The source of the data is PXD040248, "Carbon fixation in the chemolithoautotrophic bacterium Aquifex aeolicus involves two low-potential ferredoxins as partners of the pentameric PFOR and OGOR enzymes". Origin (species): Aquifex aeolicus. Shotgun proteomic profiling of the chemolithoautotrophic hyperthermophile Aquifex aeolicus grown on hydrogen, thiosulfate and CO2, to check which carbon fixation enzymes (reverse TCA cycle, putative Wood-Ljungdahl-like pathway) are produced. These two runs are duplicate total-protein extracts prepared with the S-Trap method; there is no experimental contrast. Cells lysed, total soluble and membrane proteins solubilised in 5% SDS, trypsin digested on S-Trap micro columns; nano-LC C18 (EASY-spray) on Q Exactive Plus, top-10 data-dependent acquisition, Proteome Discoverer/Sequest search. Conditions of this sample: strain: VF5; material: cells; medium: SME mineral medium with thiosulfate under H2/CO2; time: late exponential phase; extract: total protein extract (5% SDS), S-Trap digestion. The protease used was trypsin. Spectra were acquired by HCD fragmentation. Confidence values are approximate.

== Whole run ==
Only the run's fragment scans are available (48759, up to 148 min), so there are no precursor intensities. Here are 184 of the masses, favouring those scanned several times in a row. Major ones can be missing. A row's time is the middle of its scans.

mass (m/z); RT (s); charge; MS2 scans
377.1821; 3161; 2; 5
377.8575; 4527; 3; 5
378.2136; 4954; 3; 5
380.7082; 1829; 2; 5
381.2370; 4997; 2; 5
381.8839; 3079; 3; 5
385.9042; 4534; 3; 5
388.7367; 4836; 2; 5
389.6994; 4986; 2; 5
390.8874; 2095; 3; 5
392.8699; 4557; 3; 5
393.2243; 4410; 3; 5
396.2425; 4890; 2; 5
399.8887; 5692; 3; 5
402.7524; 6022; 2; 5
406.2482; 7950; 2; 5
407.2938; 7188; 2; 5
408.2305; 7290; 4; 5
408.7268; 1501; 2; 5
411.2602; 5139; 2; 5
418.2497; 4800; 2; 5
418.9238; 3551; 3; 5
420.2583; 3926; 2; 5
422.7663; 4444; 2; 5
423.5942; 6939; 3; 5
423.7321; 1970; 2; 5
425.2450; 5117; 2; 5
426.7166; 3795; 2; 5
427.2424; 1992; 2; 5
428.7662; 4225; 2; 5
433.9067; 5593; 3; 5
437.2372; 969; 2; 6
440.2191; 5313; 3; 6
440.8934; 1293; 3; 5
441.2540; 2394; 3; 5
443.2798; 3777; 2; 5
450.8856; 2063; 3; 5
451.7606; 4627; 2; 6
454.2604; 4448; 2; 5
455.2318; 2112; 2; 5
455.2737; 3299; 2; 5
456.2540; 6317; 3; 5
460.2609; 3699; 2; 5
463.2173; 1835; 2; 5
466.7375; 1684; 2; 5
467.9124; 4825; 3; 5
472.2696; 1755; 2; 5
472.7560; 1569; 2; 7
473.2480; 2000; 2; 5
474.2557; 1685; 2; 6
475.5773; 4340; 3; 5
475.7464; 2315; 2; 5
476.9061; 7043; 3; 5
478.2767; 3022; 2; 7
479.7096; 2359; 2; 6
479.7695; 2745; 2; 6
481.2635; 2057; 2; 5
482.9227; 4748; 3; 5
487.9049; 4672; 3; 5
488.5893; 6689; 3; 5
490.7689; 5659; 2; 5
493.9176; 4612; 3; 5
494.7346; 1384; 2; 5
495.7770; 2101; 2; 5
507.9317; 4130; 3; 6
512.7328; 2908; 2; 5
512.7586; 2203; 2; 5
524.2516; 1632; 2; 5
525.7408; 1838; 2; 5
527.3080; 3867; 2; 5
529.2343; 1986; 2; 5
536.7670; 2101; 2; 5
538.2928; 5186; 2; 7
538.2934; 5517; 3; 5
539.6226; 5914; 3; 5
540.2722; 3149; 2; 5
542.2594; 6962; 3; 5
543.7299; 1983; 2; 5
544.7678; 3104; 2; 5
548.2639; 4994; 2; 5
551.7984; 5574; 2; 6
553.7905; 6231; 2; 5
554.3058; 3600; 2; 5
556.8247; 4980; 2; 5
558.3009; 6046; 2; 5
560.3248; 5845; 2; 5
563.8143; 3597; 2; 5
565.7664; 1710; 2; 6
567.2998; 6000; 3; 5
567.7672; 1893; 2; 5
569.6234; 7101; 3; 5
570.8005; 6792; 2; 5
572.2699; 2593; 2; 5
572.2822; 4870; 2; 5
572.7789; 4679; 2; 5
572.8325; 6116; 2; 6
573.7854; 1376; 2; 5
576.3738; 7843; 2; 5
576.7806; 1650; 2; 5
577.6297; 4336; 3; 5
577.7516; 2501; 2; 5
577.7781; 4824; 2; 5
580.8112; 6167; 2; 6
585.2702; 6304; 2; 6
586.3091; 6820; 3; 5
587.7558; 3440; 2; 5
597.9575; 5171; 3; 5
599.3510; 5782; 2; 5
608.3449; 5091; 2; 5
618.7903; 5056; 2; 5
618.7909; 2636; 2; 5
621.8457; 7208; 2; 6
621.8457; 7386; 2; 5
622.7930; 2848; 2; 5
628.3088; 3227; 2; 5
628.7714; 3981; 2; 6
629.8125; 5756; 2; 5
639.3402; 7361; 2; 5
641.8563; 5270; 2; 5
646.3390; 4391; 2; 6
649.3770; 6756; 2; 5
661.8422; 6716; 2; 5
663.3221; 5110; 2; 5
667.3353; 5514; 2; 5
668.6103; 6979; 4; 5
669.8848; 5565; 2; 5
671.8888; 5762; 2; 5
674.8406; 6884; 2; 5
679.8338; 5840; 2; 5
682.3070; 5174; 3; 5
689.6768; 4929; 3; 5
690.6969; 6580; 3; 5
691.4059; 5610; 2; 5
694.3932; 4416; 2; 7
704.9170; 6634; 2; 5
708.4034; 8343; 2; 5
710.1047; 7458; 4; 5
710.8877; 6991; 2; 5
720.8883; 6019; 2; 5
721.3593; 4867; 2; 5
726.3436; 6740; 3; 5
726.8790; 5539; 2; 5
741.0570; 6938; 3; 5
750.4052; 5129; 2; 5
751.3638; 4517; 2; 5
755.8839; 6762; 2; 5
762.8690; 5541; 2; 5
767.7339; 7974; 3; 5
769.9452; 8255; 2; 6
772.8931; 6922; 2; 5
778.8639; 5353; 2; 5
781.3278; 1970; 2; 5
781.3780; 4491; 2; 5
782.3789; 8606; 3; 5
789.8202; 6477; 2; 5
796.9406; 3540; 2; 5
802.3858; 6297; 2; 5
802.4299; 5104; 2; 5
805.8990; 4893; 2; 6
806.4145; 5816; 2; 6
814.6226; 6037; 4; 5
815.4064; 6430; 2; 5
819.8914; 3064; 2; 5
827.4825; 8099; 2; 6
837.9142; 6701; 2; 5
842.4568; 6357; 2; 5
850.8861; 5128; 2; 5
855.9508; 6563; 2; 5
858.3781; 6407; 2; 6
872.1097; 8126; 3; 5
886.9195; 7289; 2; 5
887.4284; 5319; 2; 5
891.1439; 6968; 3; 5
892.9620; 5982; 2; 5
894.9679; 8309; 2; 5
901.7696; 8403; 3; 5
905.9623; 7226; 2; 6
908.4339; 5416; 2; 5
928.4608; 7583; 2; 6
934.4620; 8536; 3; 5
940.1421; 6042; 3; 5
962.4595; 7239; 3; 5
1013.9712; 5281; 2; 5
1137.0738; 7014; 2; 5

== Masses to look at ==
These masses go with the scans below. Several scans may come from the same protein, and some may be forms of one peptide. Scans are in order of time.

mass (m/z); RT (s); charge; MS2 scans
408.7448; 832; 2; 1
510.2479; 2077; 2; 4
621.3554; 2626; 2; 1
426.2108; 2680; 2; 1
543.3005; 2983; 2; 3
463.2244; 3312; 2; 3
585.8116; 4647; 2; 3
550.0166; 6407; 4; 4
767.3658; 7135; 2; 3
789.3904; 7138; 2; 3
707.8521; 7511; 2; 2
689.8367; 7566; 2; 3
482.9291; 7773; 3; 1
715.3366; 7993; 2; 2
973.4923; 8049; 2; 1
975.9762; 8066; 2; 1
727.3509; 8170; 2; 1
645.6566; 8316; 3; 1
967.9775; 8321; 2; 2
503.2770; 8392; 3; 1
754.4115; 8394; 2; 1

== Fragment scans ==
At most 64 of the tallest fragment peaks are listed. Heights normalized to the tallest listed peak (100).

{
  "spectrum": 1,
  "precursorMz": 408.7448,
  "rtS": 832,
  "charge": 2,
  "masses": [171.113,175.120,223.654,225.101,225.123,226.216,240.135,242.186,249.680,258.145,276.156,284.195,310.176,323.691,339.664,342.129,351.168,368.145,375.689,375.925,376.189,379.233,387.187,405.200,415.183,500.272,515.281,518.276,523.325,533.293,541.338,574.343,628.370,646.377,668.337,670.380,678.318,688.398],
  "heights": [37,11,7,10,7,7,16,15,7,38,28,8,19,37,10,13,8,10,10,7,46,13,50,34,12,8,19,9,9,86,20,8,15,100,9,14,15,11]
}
Likeliest peptide: GLIKEEK
ID confidence: high, 99%
Other possibilities: nothing close
Source protein: Probable inorganic carbon transporter subunit DabA (dabA, O67026)
Ion assignments: 171.113 = b2, 242.186 = IK internal, 258.145 = y2-18, 276.156 = y2, 284.195 = b3, 323.691 = y5^2, 387.187 = y3-18, 405.200 = y3, 500.272 = IKEE internal, 515.281 = y4-18, 523.325 = b5-18, 533.293 = y4, 541.338 = b5, 628.370 = y5-18, 646.377 = y5, 670.380 = b6

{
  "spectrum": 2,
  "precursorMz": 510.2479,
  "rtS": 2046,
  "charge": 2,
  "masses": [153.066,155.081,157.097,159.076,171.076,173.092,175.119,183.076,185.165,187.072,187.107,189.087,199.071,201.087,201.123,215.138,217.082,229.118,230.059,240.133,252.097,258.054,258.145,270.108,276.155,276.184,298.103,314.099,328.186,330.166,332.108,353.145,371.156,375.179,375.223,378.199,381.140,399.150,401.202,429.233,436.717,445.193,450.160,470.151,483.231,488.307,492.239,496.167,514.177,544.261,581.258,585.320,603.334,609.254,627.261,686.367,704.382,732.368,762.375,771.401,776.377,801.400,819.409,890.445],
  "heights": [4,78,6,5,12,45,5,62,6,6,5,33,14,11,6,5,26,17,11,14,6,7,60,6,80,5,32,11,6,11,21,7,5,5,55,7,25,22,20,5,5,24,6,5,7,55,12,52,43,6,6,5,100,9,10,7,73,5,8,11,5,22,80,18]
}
Likeliest peptide: EADTDLVEK
ID confidence: high, 99%
Other possibilities: nothing close
Source protein: Probable inorganic carbon transporter subunit DabA (dabA, O67026)
Ion assignments: 159.076 = AD-28 internal, 173.092 = a2, 183.076 = b2-18, 187.072 = AD internal, 189.087 = DT-28 internal, 199.071 = DT-18 internal, 201.087 = b2, 201.123 = DL-28 internal, 217.082 = DT internal, 229.118 = DL internal, 258.145 = y2-18, 276.155 = y2, 298.103 = b3-18, 314.099 = DTD-18 internal, 328.186 = DLV internal, 330.166 = TDL internal, 332.108 = DTD internal, 375.223 = y3, 399.150 = b4-18, 401.202 = y7-18^2, 429.233 = TDLV internal, 436.717 = y8-18^2, 445.193 = DTDL internal, 488.307 = y4, 514.177 = b5-18, 585.320 = y5-18, 603.334 = y5, 627.261 = b6-18, 686.367 = y6-18, 704.382 = y6, 801.400 = y7-18, 819.409 = y7, 890.445 = y8

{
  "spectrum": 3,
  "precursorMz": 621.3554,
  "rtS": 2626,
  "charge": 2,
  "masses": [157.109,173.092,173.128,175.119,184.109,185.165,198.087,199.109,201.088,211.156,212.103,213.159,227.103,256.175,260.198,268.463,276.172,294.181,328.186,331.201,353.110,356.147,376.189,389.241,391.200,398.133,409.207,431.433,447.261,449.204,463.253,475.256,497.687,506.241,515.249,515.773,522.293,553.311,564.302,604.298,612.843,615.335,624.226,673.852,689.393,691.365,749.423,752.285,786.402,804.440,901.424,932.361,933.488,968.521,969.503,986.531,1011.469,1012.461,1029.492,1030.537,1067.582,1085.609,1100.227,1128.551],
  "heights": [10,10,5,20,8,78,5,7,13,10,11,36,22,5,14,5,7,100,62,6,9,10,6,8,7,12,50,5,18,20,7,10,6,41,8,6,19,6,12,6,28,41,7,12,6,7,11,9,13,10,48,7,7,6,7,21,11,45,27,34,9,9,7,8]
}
Likeliest peptide: RVPAELSSQVR
ID confidence: fairly high, 90%
Other possibilities: nothing close
Source protein: Probable inorganic carbon transporter subunit DabA (dabA, O67026)
Ion assignments: 157.109 = y1-18, 175.119 = y1, 256.175 = b2, 553.311 = b5, 612.843 = p-17^2, 689.393 = y6, 968.521 = b9, 969.503 = y9-17, 986.531 = y9, 1067.582 = b10, 1085.609 = y10

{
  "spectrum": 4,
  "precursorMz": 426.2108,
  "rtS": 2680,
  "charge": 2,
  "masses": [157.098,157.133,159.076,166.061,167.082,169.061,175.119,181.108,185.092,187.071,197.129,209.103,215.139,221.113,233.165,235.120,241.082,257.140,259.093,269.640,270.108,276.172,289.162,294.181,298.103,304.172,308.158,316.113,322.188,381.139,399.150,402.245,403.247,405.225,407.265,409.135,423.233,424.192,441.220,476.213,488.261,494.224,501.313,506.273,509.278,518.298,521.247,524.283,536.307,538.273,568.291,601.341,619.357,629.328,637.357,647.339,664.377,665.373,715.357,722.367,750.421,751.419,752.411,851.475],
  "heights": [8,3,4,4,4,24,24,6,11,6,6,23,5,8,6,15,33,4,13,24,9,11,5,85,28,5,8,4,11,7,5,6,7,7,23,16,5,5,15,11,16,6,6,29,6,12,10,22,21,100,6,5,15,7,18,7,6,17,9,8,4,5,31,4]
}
Likeliest peptide: EGEEIFK
ID confidence: high, 99%
Other possibilities: nothing close
Source protein: Probable inorganic carbon transporter subunit DabA (dabA, O67026)
Ion assignments: 159.076 = a2, 169.061 = b2-18, 187.071 = b2, 276.172 = y2-18, 294.181 = y2, 298.103 = b3-18, 316.113 = b3, 407.265 = y3, 518.298 = y4-18, 536.307 = y4, 647.339 = y5-18, 722.367 = y6
Looks chimeric with: HAITTIVPHER (3+), giving 175.119 = y1, 209.103 = b2, 322.188 = b3, 423.233 = b4, 441.220 = y3, 524.283 = b5, 538.273 = y4, 750.421 = y6, 851.475 = y7

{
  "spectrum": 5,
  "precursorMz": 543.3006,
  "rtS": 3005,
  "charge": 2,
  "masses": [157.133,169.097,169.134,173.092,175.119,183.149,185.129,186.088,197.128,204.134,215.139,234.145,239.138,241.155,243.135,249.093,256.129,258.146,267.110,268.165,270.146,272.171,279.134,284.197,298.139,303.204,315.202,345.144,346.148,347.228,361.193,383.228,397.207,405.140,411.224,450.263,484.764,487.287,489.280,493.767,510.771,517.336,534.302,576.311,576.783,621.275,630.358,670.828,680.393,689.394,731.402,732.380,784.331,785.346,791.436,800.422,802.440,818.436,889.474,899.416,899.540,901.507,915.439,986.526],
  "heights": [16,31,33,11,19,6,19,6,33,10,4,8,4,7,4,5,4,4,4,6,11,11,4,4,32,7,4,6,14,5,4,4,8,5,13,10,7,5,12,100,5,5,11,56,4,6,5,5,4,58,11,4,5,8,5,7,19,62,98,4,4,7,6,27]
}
Against scan 3, this peptide measures about 156.11 Da lighter. Shared peaks include scan 3's y1, y6 and y9. Shifted by that mass: that scan's b5 to 397.207 (b4 here).
Likeliest peptide: VPAELSSQVR
ID confidence: high, 99%
Other possibilities: nothing close
Source protein: Probable inorganic carbon transporter subunit DabA (dabA, O67026)
Ion assignments: 169.097 = PA internal, 169.134 = a2, 175.119 = y1, 197.128 = b2, 215.139 = EL-28 internal, 243.135 = EL internal, 268.165 = b3, 298.139 = PAE internal, 397.207 = b4, 411.224 = PAEL internal, 484.764 = y9-18^2, 489.280 = y4, 493.767 = y9^2, 576.311 = y5, 689.394 = y6, 800.422 = y7-18, 818.436 = y7, 889.474 = y8, 986.526 = y9

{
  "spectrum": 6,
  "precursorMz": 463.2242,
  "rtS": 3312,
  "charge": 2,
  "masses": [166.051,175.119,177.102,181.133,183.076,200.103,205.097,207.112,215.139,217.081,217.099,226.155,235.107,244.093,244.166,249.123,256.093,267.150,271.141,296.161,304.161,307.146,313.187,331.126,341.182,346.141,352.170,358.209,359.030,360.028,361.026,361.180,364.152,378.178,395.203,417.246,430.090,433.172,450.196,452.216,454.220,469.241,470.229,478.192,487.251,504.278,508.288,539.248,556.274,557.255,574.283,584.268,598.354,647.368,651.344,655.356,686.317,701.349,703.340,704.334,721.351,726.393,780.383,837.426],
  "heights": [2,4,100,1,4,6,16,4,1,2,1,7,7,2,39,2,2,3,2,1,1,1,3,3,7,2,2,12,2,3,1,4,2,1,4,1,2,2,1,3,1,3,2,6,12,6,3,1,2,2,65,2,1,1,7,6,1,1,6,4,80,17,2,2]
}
Likeliest peptide: GFFSENPK
ID confidence: high, 99%
Other possibilities: nothing close
Source protein: Probable inorganic carbon transporter subunit DabA (dabA, O67026)
Ion assignments: 177.102 = a2, 205.097 = b2, 207.112 = FS-28 internal, 217.081 = SE internal, 217.099 = FS-18 internal, 226.155 = y2-18, 235.107 = FS internal, 244.093 = EN internal, 244.166 = y2, 331.126 = SEN internal, 341.182 = y3-17, 346.141 = FSE-18 internal, 358.209 = y3, 361.180 = y6^2, 364.152 = FSE internal, 454.220 = p-18^2, 469.241 = y4-18, 470.229 = y4-17, 478.192 = FSEN internal, 487.251 = y4, 556.274 = y5-18, 557.255 = y5-17, 574.283 = y5, 703.340 = y6-18, 721.351 = y6

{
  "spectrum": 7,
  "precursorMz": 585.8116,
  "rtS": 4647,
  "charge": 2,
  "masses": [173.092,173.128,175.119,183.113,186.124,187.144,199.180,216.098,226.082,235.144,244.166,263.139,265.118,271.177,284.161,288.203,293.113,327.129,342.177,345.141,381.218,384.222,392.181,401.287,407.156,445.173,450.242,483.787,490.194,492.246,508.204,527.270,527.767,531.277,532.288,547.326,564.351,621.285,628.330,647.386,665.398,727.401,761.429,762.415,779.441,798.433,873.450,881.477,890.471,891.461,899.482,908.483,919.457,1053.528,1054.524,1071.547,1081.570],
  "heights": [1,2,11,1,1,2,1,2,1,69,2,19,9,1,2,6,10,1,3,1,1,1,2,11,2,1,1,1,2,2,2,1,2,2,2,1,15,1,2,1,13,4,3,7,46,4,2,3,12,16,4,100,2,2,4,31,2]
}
Likeliest peptide: VYENTYLIR
ID confidence: high, 99%
Other possibilities: nothing close
Source protein: Probable inorganic carbon transporter subunit DabA (dabA, O67026)
Ion assignments: 175.119 = y1, 216.098 = NT internal, 235.144 = a2, 263.139 = b2, 265.118 = TY internal, 271.177 = y2-17, 288.203 = y2, 293.113 = YE internal, 327.129 = ENT-18 internal, 345.141 = ENT internal, 381.218 = y6-18^2, 392.181 = b3, 401.287 = y3, 407.156 = YEN internal, 492.246 = NTYL internal, 508.204 = YENT internal, 527.270 = y8-18^2, 527.767 = y8-17^2, 547.326 = y4-17, 564.351 = y4, 647.386 = y5-18, 665.398 = y5, 761.429 = y6-18, 762.415 = y6-17, 779.441 = y6, 890.471 = y7-18, 891.461 = y7-17, 908.483 = y7, 1053.528 = y8-18, 1054.524 = y8-17, 1071.547 = y8

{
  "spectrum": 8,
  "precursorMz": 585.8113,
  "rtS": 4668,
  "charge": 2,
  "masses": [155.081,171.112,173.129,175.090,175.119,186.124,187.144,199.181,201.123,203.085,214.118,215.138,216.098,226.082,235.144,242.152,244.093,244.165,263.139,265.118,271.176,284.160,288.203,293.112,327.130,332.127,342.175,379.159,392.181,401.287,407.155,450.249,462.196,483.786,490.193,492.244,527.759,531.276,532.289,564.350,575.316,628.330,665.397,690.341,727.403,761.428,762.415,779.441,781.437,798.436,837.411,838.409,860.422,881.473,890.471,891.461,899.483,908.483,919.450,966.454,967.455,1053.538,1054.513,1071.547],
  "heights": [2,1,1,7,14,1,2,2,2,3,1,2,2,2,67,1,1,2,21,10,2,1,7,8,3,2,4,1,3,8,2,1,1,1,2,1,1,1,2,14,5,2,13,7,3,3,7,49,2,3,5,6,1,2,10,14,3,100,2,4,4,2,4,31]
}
The same precursor as scan 7 and at about the same time. Recurring here: scan 7's y1, y2, y3, y4, y5, y6, y7 and y8.
Likeliest peptide: VYENTYLIR
ID confidence: high, 99%
Other possibilities: nothing close
Source protein: Probable inorganic carbon transporter subunit DabA (dabA, O67026)
Ion assignments: 175.119 = y1, 216.098 = NT internal, 226.082 = EN-18 internal, 235.144 = a2, 244.093 = EN internal, 263.139 = b2, 265.118 = TY internal, 271.176 = y2-17, 288.203 = y2, 293.112 = YE internal, 379.159 = NTY internal, 392.181 = b3, 401.287 = y3, 407.155 = YEN internal, 492.244 = NTYL internal, 527.759 = y8-17^2, 564.350 = y4, 665.397 = y5, 761.428 = y6-18, 762.415 = y6-17, 779.441 = y6, 890.471 = y7-18, 891.461 = y7-17, 908.483 = y7, 1053.538 = y8-18, 1054.513 = y8-17, 1071.547 = y8

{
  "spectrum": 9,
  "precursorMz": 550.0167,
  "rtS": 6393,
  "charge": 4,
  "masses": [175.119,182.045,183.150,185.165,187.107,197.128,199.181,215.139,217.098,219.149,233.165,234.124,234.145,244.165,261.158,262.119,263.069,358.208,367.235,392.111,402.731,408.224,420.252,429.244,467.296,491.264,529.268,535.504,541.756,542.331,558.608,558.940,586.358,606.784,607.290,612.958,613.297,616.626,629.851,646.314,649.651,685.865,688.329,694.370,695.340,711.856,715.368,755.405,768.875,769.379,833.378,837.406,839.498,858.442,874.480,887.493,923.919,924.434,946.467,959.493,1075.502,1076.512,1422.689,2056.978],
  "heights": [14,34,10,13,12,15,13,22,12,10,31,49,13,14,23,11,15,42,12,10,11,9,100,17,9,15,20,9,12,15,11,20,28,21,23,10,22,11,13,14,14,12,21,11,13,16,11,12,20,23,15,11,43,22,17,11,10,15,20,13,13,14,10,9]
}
Likeliest peptide: NFVYHNPLHELEGEHFSK
ID confidence: high, 99%
Other possibilities: nothing close
Source protein: Probable inorganic carbon transporter subunit DabA (dabA, O67026)
Ion assignments: 234.124 = a2, 234.145 = y2, 262.119 = b2, 558.608 = y14^3, 558.940 = y14^3 isotope, 606.784 = y10^2, 607.290 = y10^2 isotope, 612.958 = y15^3, 613.297 = y15^3 isotope, 711.856 = y12^2, 768.875 = y13^2, 769.379 = y13^2 isotope, 833.378 = y7, 837.406 = y14^2, 946.467 = y8, 1075.502 = y9, 1076.512 = y9 isotope, 1422.689 = y12

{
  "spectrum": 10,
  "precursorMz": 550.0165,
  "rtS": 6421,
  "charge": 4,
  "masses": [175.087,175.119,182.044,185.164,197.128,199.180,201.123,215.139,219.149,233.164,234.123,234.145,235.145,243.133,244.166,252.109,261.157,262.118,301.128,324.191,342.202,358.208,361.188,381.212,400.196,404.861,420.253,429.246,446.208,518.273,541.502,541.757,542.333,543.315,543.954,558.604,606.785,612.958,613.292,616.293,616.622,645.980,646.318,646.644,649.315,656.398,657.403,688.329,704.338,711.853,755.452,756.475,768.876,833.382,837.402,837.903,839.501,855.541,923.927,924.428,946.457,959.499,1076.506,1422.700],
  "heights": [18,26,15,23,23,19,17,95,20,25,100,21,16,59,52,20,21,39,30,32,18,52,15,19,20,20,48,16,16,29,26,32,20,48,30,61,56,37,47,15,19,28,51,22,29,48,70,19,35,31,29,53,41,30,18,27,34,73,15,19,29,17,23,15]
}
Same precursor as scan 9 and at about the same time. The peaks in common include that scan's y8, y10^2, y12, y12^2, y13^2, y14^2, y14^3 and y15^3.
Likeliest peptide: NFVYHNPLHELEGEHFSK
ID confidence: high, 99%
Other possibilities: nothing close
Source protein: Probable inorganic carbon transporter subunit DabA (dabA, O67026)
Ion assignments: 234.123 = a2, 234.145 = y2, 262.118 = b2, 361.188 = b3, 381.212 = y3, 400.196 = VYH internal, 404.861 = y10^3, 518.273 = y4, 558.604 = y14^3, 606.785 = y10^2, 612.958 = y15^3, 613.292 = y15^3 isotope, 645.980 = y16^3, 646.318 = y16^3 isotope, 704.338 = y6, 711.853 = y12^2, 768.876 = y13^2, 833.382 = y7, 837.402 = y14^2, 837.903 = y14^2 isotope, 946.457 = y8, 1422.700 = y12

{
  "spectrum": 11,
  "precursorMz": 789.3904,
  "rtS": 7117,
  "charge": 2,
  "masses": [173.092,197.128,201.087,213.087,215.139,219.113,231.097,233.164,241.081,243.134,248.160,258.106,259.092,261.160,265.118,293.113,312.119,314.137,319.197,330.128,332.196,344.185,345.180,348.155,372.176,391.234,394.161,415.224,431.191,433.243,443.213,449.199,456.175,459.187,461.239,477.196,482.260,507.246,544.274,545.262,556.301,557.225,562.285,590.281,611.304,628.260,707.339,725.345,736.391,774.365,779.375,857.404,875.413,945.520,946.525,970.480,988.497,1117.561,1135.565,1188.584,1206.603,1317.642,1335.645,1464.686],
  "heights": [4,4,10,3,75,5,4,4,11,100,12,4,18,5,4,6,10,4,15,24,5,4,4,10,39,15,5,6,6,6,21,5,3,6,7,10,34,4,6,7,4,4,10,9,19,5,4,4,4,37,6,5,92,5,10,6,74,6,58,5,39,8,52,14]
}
Likeliest peptide: IEEAFLTYEYATK
ID confidence: high, 99%
Other possibilities: nothing close
Source protein: Probable inorganic carbon transporter subunit DabA (dabA, O67026)
Ion assignments: 173.092 = AT internal, 201.087 = EA internal, 215.139 = a2, 219.113 = AF internal, 231.097 = EE-28 internal, 233.164 = FL-28 internal, 241.081 = EE-18 internal, 243.134 = b2, 248.160 = y2, 259.092 = EE internal, 261.160 = FL internal, 265.118 = TY internal, 293.113 = YE internal, 312.119 = EEA-18 internal, 319.197 = y3, 330.128 = EEA internal, 332.196 = AFL internal, 344.185 = a3, 348.155 = EAF internal, 372.176 = b3, 394.161 = TYE internal, 433.243 = AFLT internal, 443.213 = b4, 456.175 = YEY internal, 461.239 = EAFL internal, 477.196 = EEAF internal, 482.260 = y4, 507.246 = LTYE internal, 557.225 = TYEY internal, 562.285 = a5, 590.281 = b5, 611.304 = y5, 774.365 = y6, 857.404 = y7-18, 875.413 = y7, 970.480 = y8-18, 988.497 = y8, 1117.561 = y9-18, 1135.565 = y9, 1188.584 = y10-18, 1206.603 = y10, 1317.642 = y11-18, 1335.645 = y11, 1464.686 = y12

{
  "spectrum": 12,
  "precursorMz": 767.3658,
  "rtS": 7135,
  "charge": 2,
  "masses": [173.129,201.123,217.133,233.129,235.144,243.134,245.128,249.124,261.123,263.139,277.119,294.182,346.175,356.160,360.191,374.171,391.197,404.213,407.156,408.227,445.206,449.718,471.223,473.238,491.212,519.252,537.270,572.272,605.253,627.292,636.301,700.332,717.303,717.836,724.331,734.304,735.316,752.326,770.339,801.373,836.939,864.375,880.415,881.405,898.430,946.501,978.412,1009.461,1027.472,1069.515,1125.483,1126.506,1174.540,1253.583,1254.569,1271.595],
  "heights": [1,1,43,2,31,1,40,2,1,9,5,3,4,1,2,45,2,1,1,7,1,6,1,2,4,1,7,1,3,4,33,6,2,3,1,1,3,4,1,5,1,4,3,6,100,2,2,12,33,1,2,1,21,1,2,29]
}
Likeliest peptide: VYPFEPTYENFK
ID confidence: high, 99%
Other possibilities: nothing close
Source protein: Probable inorganic carbon transporter subunit DabA (dabA, O67026)
Ion assignments: 233.129 = YP-28 internal, 235.144 = a2, 245.128 = b2-18, 249.124 = FE-28 internal, 261.123 = YP internal, 263.139 = b2, 277.119 = FE internal, 294.182 = y2, 356.160 = PFE-18 internal, 360.191 = b3, 374.171 = PFE internal, 391.197 = y3-17, 407.156 = YEN internal, 408.227 = y3, 449.718 = y7^2, 471.223 = PFEP internal, 491.212 = EPTY internal, 519.252 = y4-18, 537.270 = y4, 572.272 = PFEPT internal, 605.253 = PTYEN internal, 627.292 = y10-18^2, 636.301 = b5, 700.332 = y5, 717.836 = y11^2, 752.326 = PTYENF internal, 801.373 = y6, 880.415 = y7-18, 881.405 = y7-17, 898.430 = y7, 1009.461 = y8-18, 1027.472 = y8, 1126.506 = b9, 1174.540 = y9, 1253.583 = y10-18, 1254.569 = y10-17, 1271.595 = y10

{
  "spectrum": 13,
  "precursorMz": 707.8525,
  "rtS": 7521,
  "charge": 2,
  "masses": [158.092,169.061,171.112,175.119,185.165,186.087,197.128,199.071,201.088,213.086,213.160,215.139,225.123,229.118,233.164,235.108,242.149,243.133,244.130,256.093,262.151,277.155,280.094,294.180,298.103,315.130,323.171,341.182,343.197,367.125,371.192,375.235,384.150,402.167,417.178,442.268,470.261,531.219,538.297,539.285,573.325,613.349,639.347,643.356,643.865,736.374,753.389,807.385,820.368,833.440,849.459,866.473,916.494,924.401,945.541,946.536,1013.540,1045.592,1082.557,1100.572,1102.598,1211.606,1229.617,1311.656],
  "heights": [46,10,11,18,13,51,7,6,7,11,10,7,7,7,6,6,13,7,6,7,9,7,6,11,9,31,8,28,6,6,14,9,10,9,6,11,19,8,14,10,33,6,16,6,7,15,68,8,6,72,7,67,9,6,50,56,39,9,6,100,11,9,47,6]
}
Likeliest peptide: NAESFINTYLSR
ID confidence: high, 99%
Other possibilities: nothing close
Source protein: Probable inorganic carbon transporter subunit DabA (dabA, O67026)
Ion assignments: 158.092 = a2, 169.061 = b2-17, 175.119 = y1, 186.087 = b2, 201.088 = AE internal, 235.108 = SF internal, 262.151 = y2, 277.155 = YL internal, 298.103 = b3-17, 315.130 = b3, 375.235 = y3, 384.150 = b4-18, 531.219 = b5-18, 538.297 = y4, 639.347 = y5, 753.389 = y6, 866.473 = y7, 1013.540 = y8, 1082.557 = y9-18, 1100.572 = y9, 1211.606 = y10-18, 1229.617 = y10

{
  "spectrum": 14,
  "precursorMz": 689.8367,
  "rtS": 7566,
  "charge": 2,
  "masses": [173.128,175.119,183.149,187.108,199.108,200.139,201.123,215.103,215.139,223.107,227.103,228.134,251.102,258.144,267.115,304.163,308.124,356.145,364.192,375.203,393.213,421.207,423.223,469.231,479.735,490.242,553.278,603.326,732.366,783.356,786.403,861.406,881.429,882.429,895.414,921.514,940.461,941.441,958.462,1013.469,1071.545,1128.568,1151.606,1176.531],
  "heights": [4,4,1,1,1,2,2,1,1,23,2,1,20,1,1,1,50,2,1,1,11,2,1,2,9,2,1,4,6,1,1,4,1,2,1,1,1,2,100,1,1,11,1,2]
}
Likeliest peptide: SYGIPEELWER
ID confidence: high, 99%
Other possibilities: nothing close
Source protein: Probable inorganic carbon transporter subunit DabA (dabA, O67026)
Ion assignments: 175.119 = y1, 199.108 = PE-28 internal, 223.107 = a2, 227.103 = PE internal, 251.102 = b2, 304.163 = y2, 308.124 = b3, 356.145 = PEE internal, 393.213 = a4, 421.207 = b4, 469.231 = IPEE internal, 479.735 = y7^2, 490.242 = y3, 603.326 = y4, 732.366 = y5, 861.406 = y6, 941.441 = y7-17, 958.462 = y7, 1071.545 = y8, 1128.568 = y9

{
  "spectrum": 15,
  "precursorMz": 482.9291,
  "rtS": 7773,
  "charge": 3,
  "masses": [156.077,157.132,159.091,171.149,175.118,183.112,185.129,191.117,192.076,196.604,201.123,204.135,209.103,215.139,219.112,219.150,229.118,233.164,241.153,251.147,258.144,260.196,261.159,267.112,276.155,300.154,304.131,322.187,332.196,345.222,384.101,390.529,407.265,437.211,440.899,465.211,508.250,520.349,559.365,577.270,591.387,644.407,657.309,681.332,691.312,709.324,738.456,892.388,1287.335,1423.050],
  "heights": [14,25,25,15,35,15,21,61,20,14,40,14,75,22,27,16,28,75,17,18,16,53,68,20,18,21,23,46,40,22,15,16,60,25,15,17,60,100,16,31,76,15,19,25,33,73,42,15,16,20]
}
Likeliest peptide: AHIN[+0.9840]ASNFALFLK
ID confidence: high, 99%
Other possibilities: nothing close
Source protein: Probable inorganic carbon transporter subunit DabA (dabA, O67026)
Ion assignments: 157.132 = AL-28 internal, 185.129 = AL internal, 201.123 = IN[+0.9840]-28 internal, 204.135 = y3^2, 209.103 = b2, 219.112 = b4^2, 229.118 = IN[+0.9840] internal, 233.164 = LF-28 internal, 251.147 = HI internal, 260.196 = y2, 261.159 = LF internal, 300.154 = IN[+0.9840]A internal, 322.187 = b3, 332.196 = FAL internal, 407.265 = y3, 437.211 = b4, 508.250 = b5, 520.349 = y4, 577.270 = b6-18, 591.387 = y5, 681.332 = a7, 691.312 = b7-18, 709.324 = b7, 738.456 = y6

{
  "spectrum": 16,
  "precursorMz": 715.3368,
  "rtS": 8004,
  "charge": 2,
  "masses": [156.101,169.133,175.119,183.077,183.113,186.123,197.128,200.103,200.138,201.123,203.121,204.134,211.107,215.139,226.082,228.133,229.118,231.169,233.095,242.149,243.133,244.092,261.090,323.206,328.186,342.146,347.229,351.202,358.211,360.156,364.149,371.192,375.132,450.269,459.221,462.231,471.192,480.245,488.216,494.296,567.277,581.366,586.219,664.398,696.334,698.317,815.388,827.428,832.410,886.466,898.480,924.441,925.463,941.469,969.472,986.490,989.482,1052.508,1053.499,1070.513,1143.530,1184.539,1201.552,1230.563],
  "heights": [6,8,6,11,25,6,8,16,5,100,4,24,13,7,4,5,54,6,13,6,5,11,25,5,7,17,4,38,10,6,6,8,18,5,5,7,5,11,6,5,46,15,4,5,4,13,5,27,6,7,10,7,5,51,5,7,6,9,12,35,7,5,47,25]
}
Likeliest peptide: EVMENLFSEFGK
ID confidence: high, 99%
Other possibilities: nothing close
Source protein: Probable inorganic carbon transporter subunit DabA (dabA, O67026)
Ion assignments: 186.123 = y2-18, 200.138 = NL-28 internal, 201.123 = a2, 204.134 = y2, 211.107 = b2-18, 226.082 = EN-18 internal, 228.133 = NL internal, 229.118 = b2, 233.095 = ME-28 internal, 244.092 = EN internal, 261.090 = ME internal, 342.146 = b3-18, 351.202 = y3, 360.156 = b3, 364.149 = FSE internal, 375.132 = MEN internal, 462.231 = y4-18, 471.192 = b4-18, 480.245 = y4, 488.216 = MENL internal, 567.277 = y5, 586.219 = b5-17, 696.334 = y6-18, 698.317 = b6-18, 827.428 = y7, 924.441 = y8-17, 941.469 = y8, 1052.508 = y9-18, 1070.513 = y9, 1201.552 = y10

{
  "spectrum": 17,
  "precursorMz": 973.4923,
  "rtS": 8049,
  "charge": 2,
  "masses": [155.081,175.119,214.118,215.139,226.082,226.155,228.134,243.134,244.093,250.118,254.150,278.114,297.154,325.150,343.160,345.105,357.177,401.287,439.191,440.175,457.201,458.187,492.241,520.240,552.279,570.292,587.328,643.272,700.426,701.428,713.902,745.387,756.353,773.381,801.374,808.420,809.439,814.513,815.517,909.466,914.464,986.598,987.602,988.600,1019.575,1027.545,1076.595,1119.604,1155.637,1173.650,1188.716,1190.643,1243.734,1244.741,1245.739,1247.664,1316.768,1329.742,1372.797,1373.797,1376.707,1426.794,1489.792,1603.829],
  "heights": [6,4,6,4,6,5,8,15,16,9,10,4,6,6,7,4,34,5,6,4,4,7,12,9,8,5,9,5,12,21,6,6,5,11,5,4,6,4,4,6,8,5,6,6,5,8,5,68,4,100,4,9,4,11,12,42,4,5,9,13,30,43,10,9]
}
Likeliest peptide: ENVNLEGAPLTYEDLLR
ID confidence: high, 99%
Other possibilities: nothing close
Source protein: Probable inorganic carbon transporter subunit DabA (dabA, O67026)
Ion assignments: 175.119 = y1, 226.082 = b2-18, 244.093 = b2, 325.150 = b3-18, 343.160 = b3, 401.287 = y3, 439.191 = b4-18, 440.175 = b4-17, 457.201 = b4, 552.279 = b5-18, 570.292 = b5, 756.353 = b7, 808.420 = y6, 909.466 = y7, 1119.604 = y9, 1190.643 = y10, 1247.664 = y11, 1376.707 = y12, 1489.792 = y13, 1603.829 = y14
Looks chimeric with: IENYPGVPGPLSGYELLK (2+), giving 243.134 = b2, 357.177 = b3, 520.240 = b4, 773.381 = b7, 809.439 = y7, 1019.575 = y9, 1076.595 = y10, 1173.650 = y11, 1329.742 = y13, 1426.794 = y14

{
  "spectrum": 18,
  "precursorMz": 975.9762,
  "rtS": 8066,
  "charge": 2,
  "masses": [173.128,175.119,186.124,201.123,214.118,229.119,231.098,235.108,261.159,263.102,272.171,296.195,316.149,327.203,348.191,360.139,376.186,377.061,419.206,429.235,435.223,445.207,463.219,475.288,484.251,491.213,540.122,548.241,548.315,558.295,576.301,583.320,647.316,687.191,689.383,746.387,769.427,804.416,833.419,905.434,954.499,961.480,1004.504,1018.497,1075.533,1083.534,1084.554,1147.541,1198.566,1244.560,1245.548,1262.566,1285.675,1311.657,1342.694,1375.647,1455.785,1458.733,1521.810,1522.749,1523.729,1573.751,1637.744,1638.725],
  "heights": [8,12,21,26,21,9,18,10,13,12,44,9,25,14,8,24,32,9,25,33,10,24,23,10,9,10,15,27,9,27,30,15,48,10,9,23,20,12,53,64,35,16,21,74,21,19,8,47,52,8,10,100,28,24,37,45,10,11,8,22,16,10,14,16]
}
Likeliest peptide: LSLDFLDEGQSVVEM[+15.9949]PR
ID confidence: high, 99%
Other possibilities: nothing close
Source protein: Probable inorganic carbon transporter subunit DabA (dabA, O67026)
Ion assignments: 173.128 = a2, 175.119 = y1, 201.123 = b2, 229.119 = LD internal, 235.108 = DF-28 internal, 261.159 = FL internal, 263.102 = DF internal, 272.171 = y2, 296.195 = b3-18, 316.149 = SLD internal, 376.186 = LDF internal, 419.206 = y3, 429.235 = b4, 463.219 = SLDF internal, 484.251 = y4-64, 491.213 = DFLD internal, 548.241 = y4, 558.295 = b5-18, 576.301 = b5, 583.320 = y5-64, 647.316 = y5, 689.383 = b6, 746.387 = y6, 804.416 = b7, 833.419 = y7, 954.499 = y9-64, 961.480 = y8, 1018.497 = y9, 1147.541 = y10, 1198.566 = y11-64, 1244.560 = y11-18, 1245.548 = y11-17, 1262.566 = y11, 1311.657 = y12-64, 1375.647 = y12, 1573.751 = y14-64, 1637.744 = y14

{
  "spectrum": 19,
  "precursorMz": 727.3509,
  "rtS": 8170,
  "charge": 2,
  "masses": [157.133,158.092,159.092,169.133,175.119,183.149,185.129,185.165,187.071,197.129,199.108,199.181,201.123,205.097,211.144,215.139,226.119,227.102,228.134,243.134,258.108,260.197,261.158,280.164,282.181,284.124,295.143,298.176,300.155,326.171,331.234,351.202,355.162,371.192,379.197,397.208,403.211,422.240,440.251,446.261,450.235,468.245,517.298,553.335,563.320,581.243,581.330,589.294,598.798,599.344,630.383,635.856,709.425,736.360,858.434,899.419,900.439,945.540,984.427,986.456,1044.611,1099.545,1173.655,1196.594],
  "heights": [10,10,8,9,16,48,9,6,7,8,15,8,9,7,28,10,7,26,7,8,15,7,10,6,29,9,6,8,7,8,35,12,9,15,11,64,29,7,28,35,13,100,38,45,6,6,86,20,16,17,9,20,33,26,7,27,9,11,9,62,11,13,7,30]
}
Likeliest peptide: AGEPLSYFWPMR
ID confidence: high, 99%
Other possibilities: nothing close
Source protein: Probable inorganic carbon transporter subunit DabA (dabA, O67026)
Ion assignments: 158.092 = y1-17, 159.092 = imm W, 175.119 = y1, 258.108 = b3, 280.164 = PLS-18 internal, 284.124 = GEP internal, 298.176 = PLS internal, 355.162 = b4, 397.208 = GEPL internal, 403.211 = y3, 440.251 = a5, 450.235 = b5-18, 468.245 = b5, 589.294 = y4, 598.798 = y9^2, 736.360 = y5, 899.419 = y6, 986.456 = y7, 1099.545 = y8, 1196.594 = y9

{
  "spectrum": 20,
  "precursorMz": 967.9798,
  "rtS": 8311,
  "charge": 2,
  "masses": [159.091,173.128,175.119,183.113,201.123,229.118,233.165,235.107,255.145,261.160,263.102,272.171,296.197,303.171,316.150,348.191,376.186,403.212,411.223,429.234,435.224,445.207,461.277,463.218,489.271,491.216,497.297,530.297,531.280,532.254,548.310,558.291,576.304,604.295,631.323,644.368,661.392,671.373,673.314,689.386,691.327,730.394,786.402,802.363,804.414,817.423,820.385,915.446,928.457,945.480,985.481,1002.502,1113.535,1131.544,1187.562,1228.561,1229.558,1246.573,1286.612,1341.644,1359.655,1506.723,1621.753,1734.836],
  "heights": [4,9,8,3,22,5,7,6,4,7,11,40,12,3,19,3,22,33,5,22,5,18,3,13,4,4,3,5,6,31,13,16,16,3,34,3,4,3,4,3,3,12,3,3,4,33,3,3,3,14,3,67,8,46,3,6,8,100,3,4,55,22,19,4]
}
Against scan 18, this peptide measures about 15.99 Da lighter. The peaks in common include scan 18's b2, b4, b5, b6, b7, y1 and y2. Shifted by that mass: scan 18's y3 to 403.212, y4 to 532.254, y5 to 631.323, y6 to 730.394, y7 to 817.423.
Likeliest peptide: LSLDFLDEGQSVVEMPR
ID confidence: high, 99%
Other possibilities: nothing close
Source protein: Probable inorganic carbon transporter subunit DabA (dabA, O67026)
Ion assignments: 173.128 = a2, 175.119 = y1, 183.113 = b2-18, 201.123 = b2, 229.118 = LD internal, 233.165 = FL-28 internal, 235.107 = DF-28 internal, 255.145 = y2-17, 261.160 = FL internal, 263.102 = DF internal, 272.171 = y2, 296.197 = b3-18, 316.150 = SLD internal, 376.186 = LDF internal, 403.212 = y3, 411.223 = b4-18, 429.234 = b4, 463.218 = SLDF internal, 489.271 = LDFL internal, 491.216 = DFLD internal, 532.254 = y4, 548.310 = a5, 558.291 = b5-18, 576.304 = b5, 631.323 = y5, 661.392 = a6, 671.373 = b6-18, 689.386 = b6, 730.394 = y6, 786.402 = b7-18, 804.414 = b7, 817.423 = y7, 915.446 = b8-18, 928.457 = y8-17, 945.480 = y8, 985.481 = y9-17, 1002.502 = y9, 1113.535 = y10-18, 1131.544 = y10, 1187.562 = b11-18, 1228.561 = y11-18, 1229.558 = y11-18 isotope, 1246.573 = y11, 1341.644 = y12-18, 1359.655 = y12, 1506.723 = y13, 1621.753 = y14, 1734.836 = y15

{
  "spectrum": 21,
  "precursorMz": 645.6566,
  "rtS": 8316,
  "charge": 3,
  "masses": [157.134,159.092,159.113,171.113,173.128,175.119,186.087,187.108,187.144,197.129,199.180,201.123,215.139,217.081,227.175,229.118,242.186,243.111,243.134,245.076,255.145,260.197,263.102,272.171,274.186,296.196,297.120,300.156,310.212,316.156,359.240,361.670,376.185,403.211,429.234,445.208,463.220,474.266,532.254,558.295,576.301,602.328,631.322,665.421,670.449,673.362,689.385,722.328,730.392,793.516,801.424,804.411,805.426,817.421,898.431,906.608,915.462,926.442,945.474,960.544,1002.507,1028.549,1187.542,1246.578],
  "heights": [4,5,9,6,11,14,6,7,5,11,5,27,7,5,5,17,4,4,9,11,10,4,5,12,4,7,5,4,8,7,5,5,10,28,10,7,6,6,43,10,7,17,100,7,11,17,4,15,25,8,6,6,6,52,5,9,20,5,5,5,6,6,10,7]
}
Same neutral mass as scan 20, at another charge and at about the same time. Shared peaks include scan 20's y3, y4, y5, y6, y7, y8, y9 and y11.
Likeliest peptide: LSLDFLDEGQSVVEMPR
ID confidence: high, 99%
Other possibilities: nothing close
Source protein: Probable inorganic carbon transporter subunit DabA (dabA, O67026)
Ion assignments: 159.113 = SV-28 internal, 173.128 = a2, 175.119 = y1, 186.087 = GQ internal, 187.108 = SV internal, 201.123 = b2, 217.081 = DE-28 internal, 229.118 = LD internal, 245.076 = DE internal, 255.145 = y2-17, 263.102 = DF internal, 272.171 = y2, 296.196 = b3-18, 376.185 = LDF internal, 403.211 = y3, 429.234 = b4, 463.220 = SLDF internal, 532.254 = y4, 558.295 = b5-18, 576.301 = b5, 631.322 = y5, 689.385 = b6, 730.392 = y6, 804.411 = b7, 817.421 = y7, 945.474 = y8, 1002.507 = y9, 1246.578 = y11

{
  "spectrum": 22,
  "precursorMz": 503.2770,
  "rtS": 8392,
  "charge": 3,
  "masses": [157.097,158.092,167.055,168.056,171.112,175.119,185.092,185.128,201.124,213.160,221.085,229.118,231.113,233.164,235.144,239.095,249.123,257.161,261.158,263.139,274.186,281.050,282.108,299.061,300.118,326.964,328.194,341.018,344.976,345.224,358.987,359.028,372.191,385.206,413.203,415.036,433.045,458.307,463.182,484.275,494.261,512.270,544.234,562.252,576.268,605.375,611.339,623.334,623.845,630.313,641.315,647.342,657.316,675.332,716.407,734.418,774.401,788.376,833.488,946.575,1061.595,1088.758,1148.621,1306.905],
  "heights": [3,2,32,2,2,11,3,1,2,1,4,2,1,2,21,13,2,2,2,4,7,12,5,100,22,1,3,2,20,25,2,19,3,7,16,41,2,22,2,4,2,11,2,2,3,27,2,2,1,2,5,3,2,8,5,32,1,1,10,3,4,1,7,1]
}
Likeliest peptide: VYPSDLVEFLAVR
ID confidence: high, 99%
Other possibilities: nothing close
Source protein: Probable inorganic carbon transporter subunit DabA (dabA, O67026)
Ion assignments: 158.092 = y1-17, 175.119 = y1, 235.144 = a2, 257.161 = y2-17, 263.139 = b2, 274.186 = y2, 282.108 = PSD-18 internal, 300.118 = PSD internal, 328.194 = y3-17, 345.224 = y3, 413.203 = PSDL internal, 458.307 = y4, 463.182 = YPSD internal, 512.270 = PSDLV internal, 544.234 = b5-18, 562.252 = b5, 605.375 = y5, 641.315 = PSDLVE internal, 647.342 = a6, 657.316 = b6-18, 675.332 = b6, 716.407 = y6-18, 734.418 = y6, 774.401 = b7, 833.488 = y7, 946.575 = y8, 1061.595 = y9, 1148.621 = y10

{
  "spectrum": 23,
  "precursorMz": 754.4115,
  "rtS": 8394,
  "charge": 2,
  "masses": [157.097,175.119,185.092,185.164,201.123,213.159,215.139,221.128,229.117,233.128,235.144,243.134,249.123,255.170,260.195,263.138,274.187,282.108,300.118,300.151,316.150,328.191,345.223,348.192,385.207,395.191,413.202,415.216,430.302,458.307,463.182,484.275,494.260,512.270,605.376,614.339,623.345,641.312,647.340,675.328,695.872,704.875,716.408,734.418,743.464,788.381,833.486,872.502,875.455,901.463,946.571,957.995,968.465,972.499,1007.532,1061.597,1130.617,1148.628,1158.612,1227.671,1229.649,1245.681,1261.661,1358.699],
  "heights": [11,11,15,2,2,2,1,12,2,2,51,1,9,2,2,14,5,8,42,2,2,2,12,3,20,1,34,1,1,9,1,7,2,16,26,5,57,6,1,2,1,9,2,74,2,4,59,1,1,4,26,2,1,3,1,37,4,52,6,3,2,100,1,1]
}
Same neutral mass as scan 22, in a different charge state and at about the same time. Recurring here: that scan's y3, y4, y5, y6, y7, y8, y9 and y10.
Likeliest peptide: VYPSDLVEFLAVR
ID confidence: high, 99%
Other possibilities: nothing close
Source protein: Probable inorganic carbon transporter subunit DabA (dabA, O67026)
Ion assignments: 157.097 = PS-28 internal, 175.119 = y1, 185.092 = PS internal, 185.164 = LV-28 internal, 201.123 = DL-28 internal, 213.159 = LV internal, 229.117 = DL internal, 235.144 = a2, 263.138 = b2, 274.187 = y2, 282.108 = PSD-18 internal, 300.118 = PSD internal, 316.150 = SDL internal, 345.223 = y3, 413.202 = PSDL internal, 415.216 = SDLV internal, 458.307 = y4, 463.182 = YPSD internal, 512.270 = PSDLV internal, 605.376 = y5, 614.339 = y11-18^2, 623.345 = y11^2, 641.312 = PSDLVE internal, 675.328 = b6, 695.872 = y12-18^2, 704.875 = y12^2, 716.408 = y6-18, 734.418 = y6, 833.486 = y7, 946.571 = y8, 1061.597 = y9, 1130.617 = y10-18, 1148.628 = y10, 1227.671 = y11-18, 1245.681 = y11
Looks chimeric with: TFVLADEKEDELEDVVAVLK (3+), giving 249.123 = b2, 260.195 = y2, 348.192 = b3, 430.302 = y4, 647.340 = b6, 743.464 = y7, 872.502 = y8, 1358.699 = y12

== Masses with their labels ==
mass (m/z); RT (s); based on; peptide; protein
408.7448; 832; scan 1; GLIKEEK; dabA
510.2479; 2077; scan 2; EADTDLVEK; dabA
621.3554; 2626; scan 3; RVPAELSSQVR; dabA
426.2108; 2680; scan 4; EGEEIFK; dabA
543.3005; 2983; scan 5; VPAELSSQVR; dabA
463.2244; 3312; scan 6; GFFSENPK; dabA
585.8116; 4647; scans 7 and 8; VYENTYLIR; dabA
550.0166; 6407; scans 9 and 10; NFVYHNPLHELEGEHFSK; dabA
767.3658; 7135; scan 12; VYPFEPTYENFK; dabA
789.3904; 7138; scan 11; IEEAFLTYEYATK; dabA
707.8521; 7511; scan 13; NAESFINTYLSR; dabA
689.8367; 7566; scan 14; SYGIPEELWER; dabA
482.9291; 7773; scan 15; AHIN[+0.9840]ASNFALFLK; dabA
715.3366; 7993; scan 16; EVMENLFSEFGK; dabA
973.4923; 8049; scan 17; ENVNLEGAPLTYEDLLR; dabA
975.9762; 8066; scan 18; LSLDFLDEGQSVVEM[+15.9949]PR; dabA
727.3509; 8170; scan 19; AGEPLSYFWPMR; dabA
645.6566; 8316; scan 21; LSLDFLDEGQSVVEMPR; dabA
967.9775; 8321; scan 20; LSLDFLDEGQSVVEMPR; dabA
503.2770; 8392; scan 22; VYPSDLVEFLAVR; dabA
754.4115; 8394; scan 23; VYPSDLVEFLAVR; dabA

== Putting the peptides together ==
- Scans 1, 2, 3, 4, 5, 6, 7, 8, 9, 10, 11, 12, 13, 14, 15, 16, 17, 18, 19, 20, 21, 22 and 23: 18 peptides of Probable inorganic carbon transporter subunit DabA (dabA, O67026). These scans cover residues 16-45, 49-55, 72-78, 85-101, 110-127, 130-149, 176-192, 239-249, 279-291, 305-316, 323-346, 351-362 and 364-376 of its 1007 residues.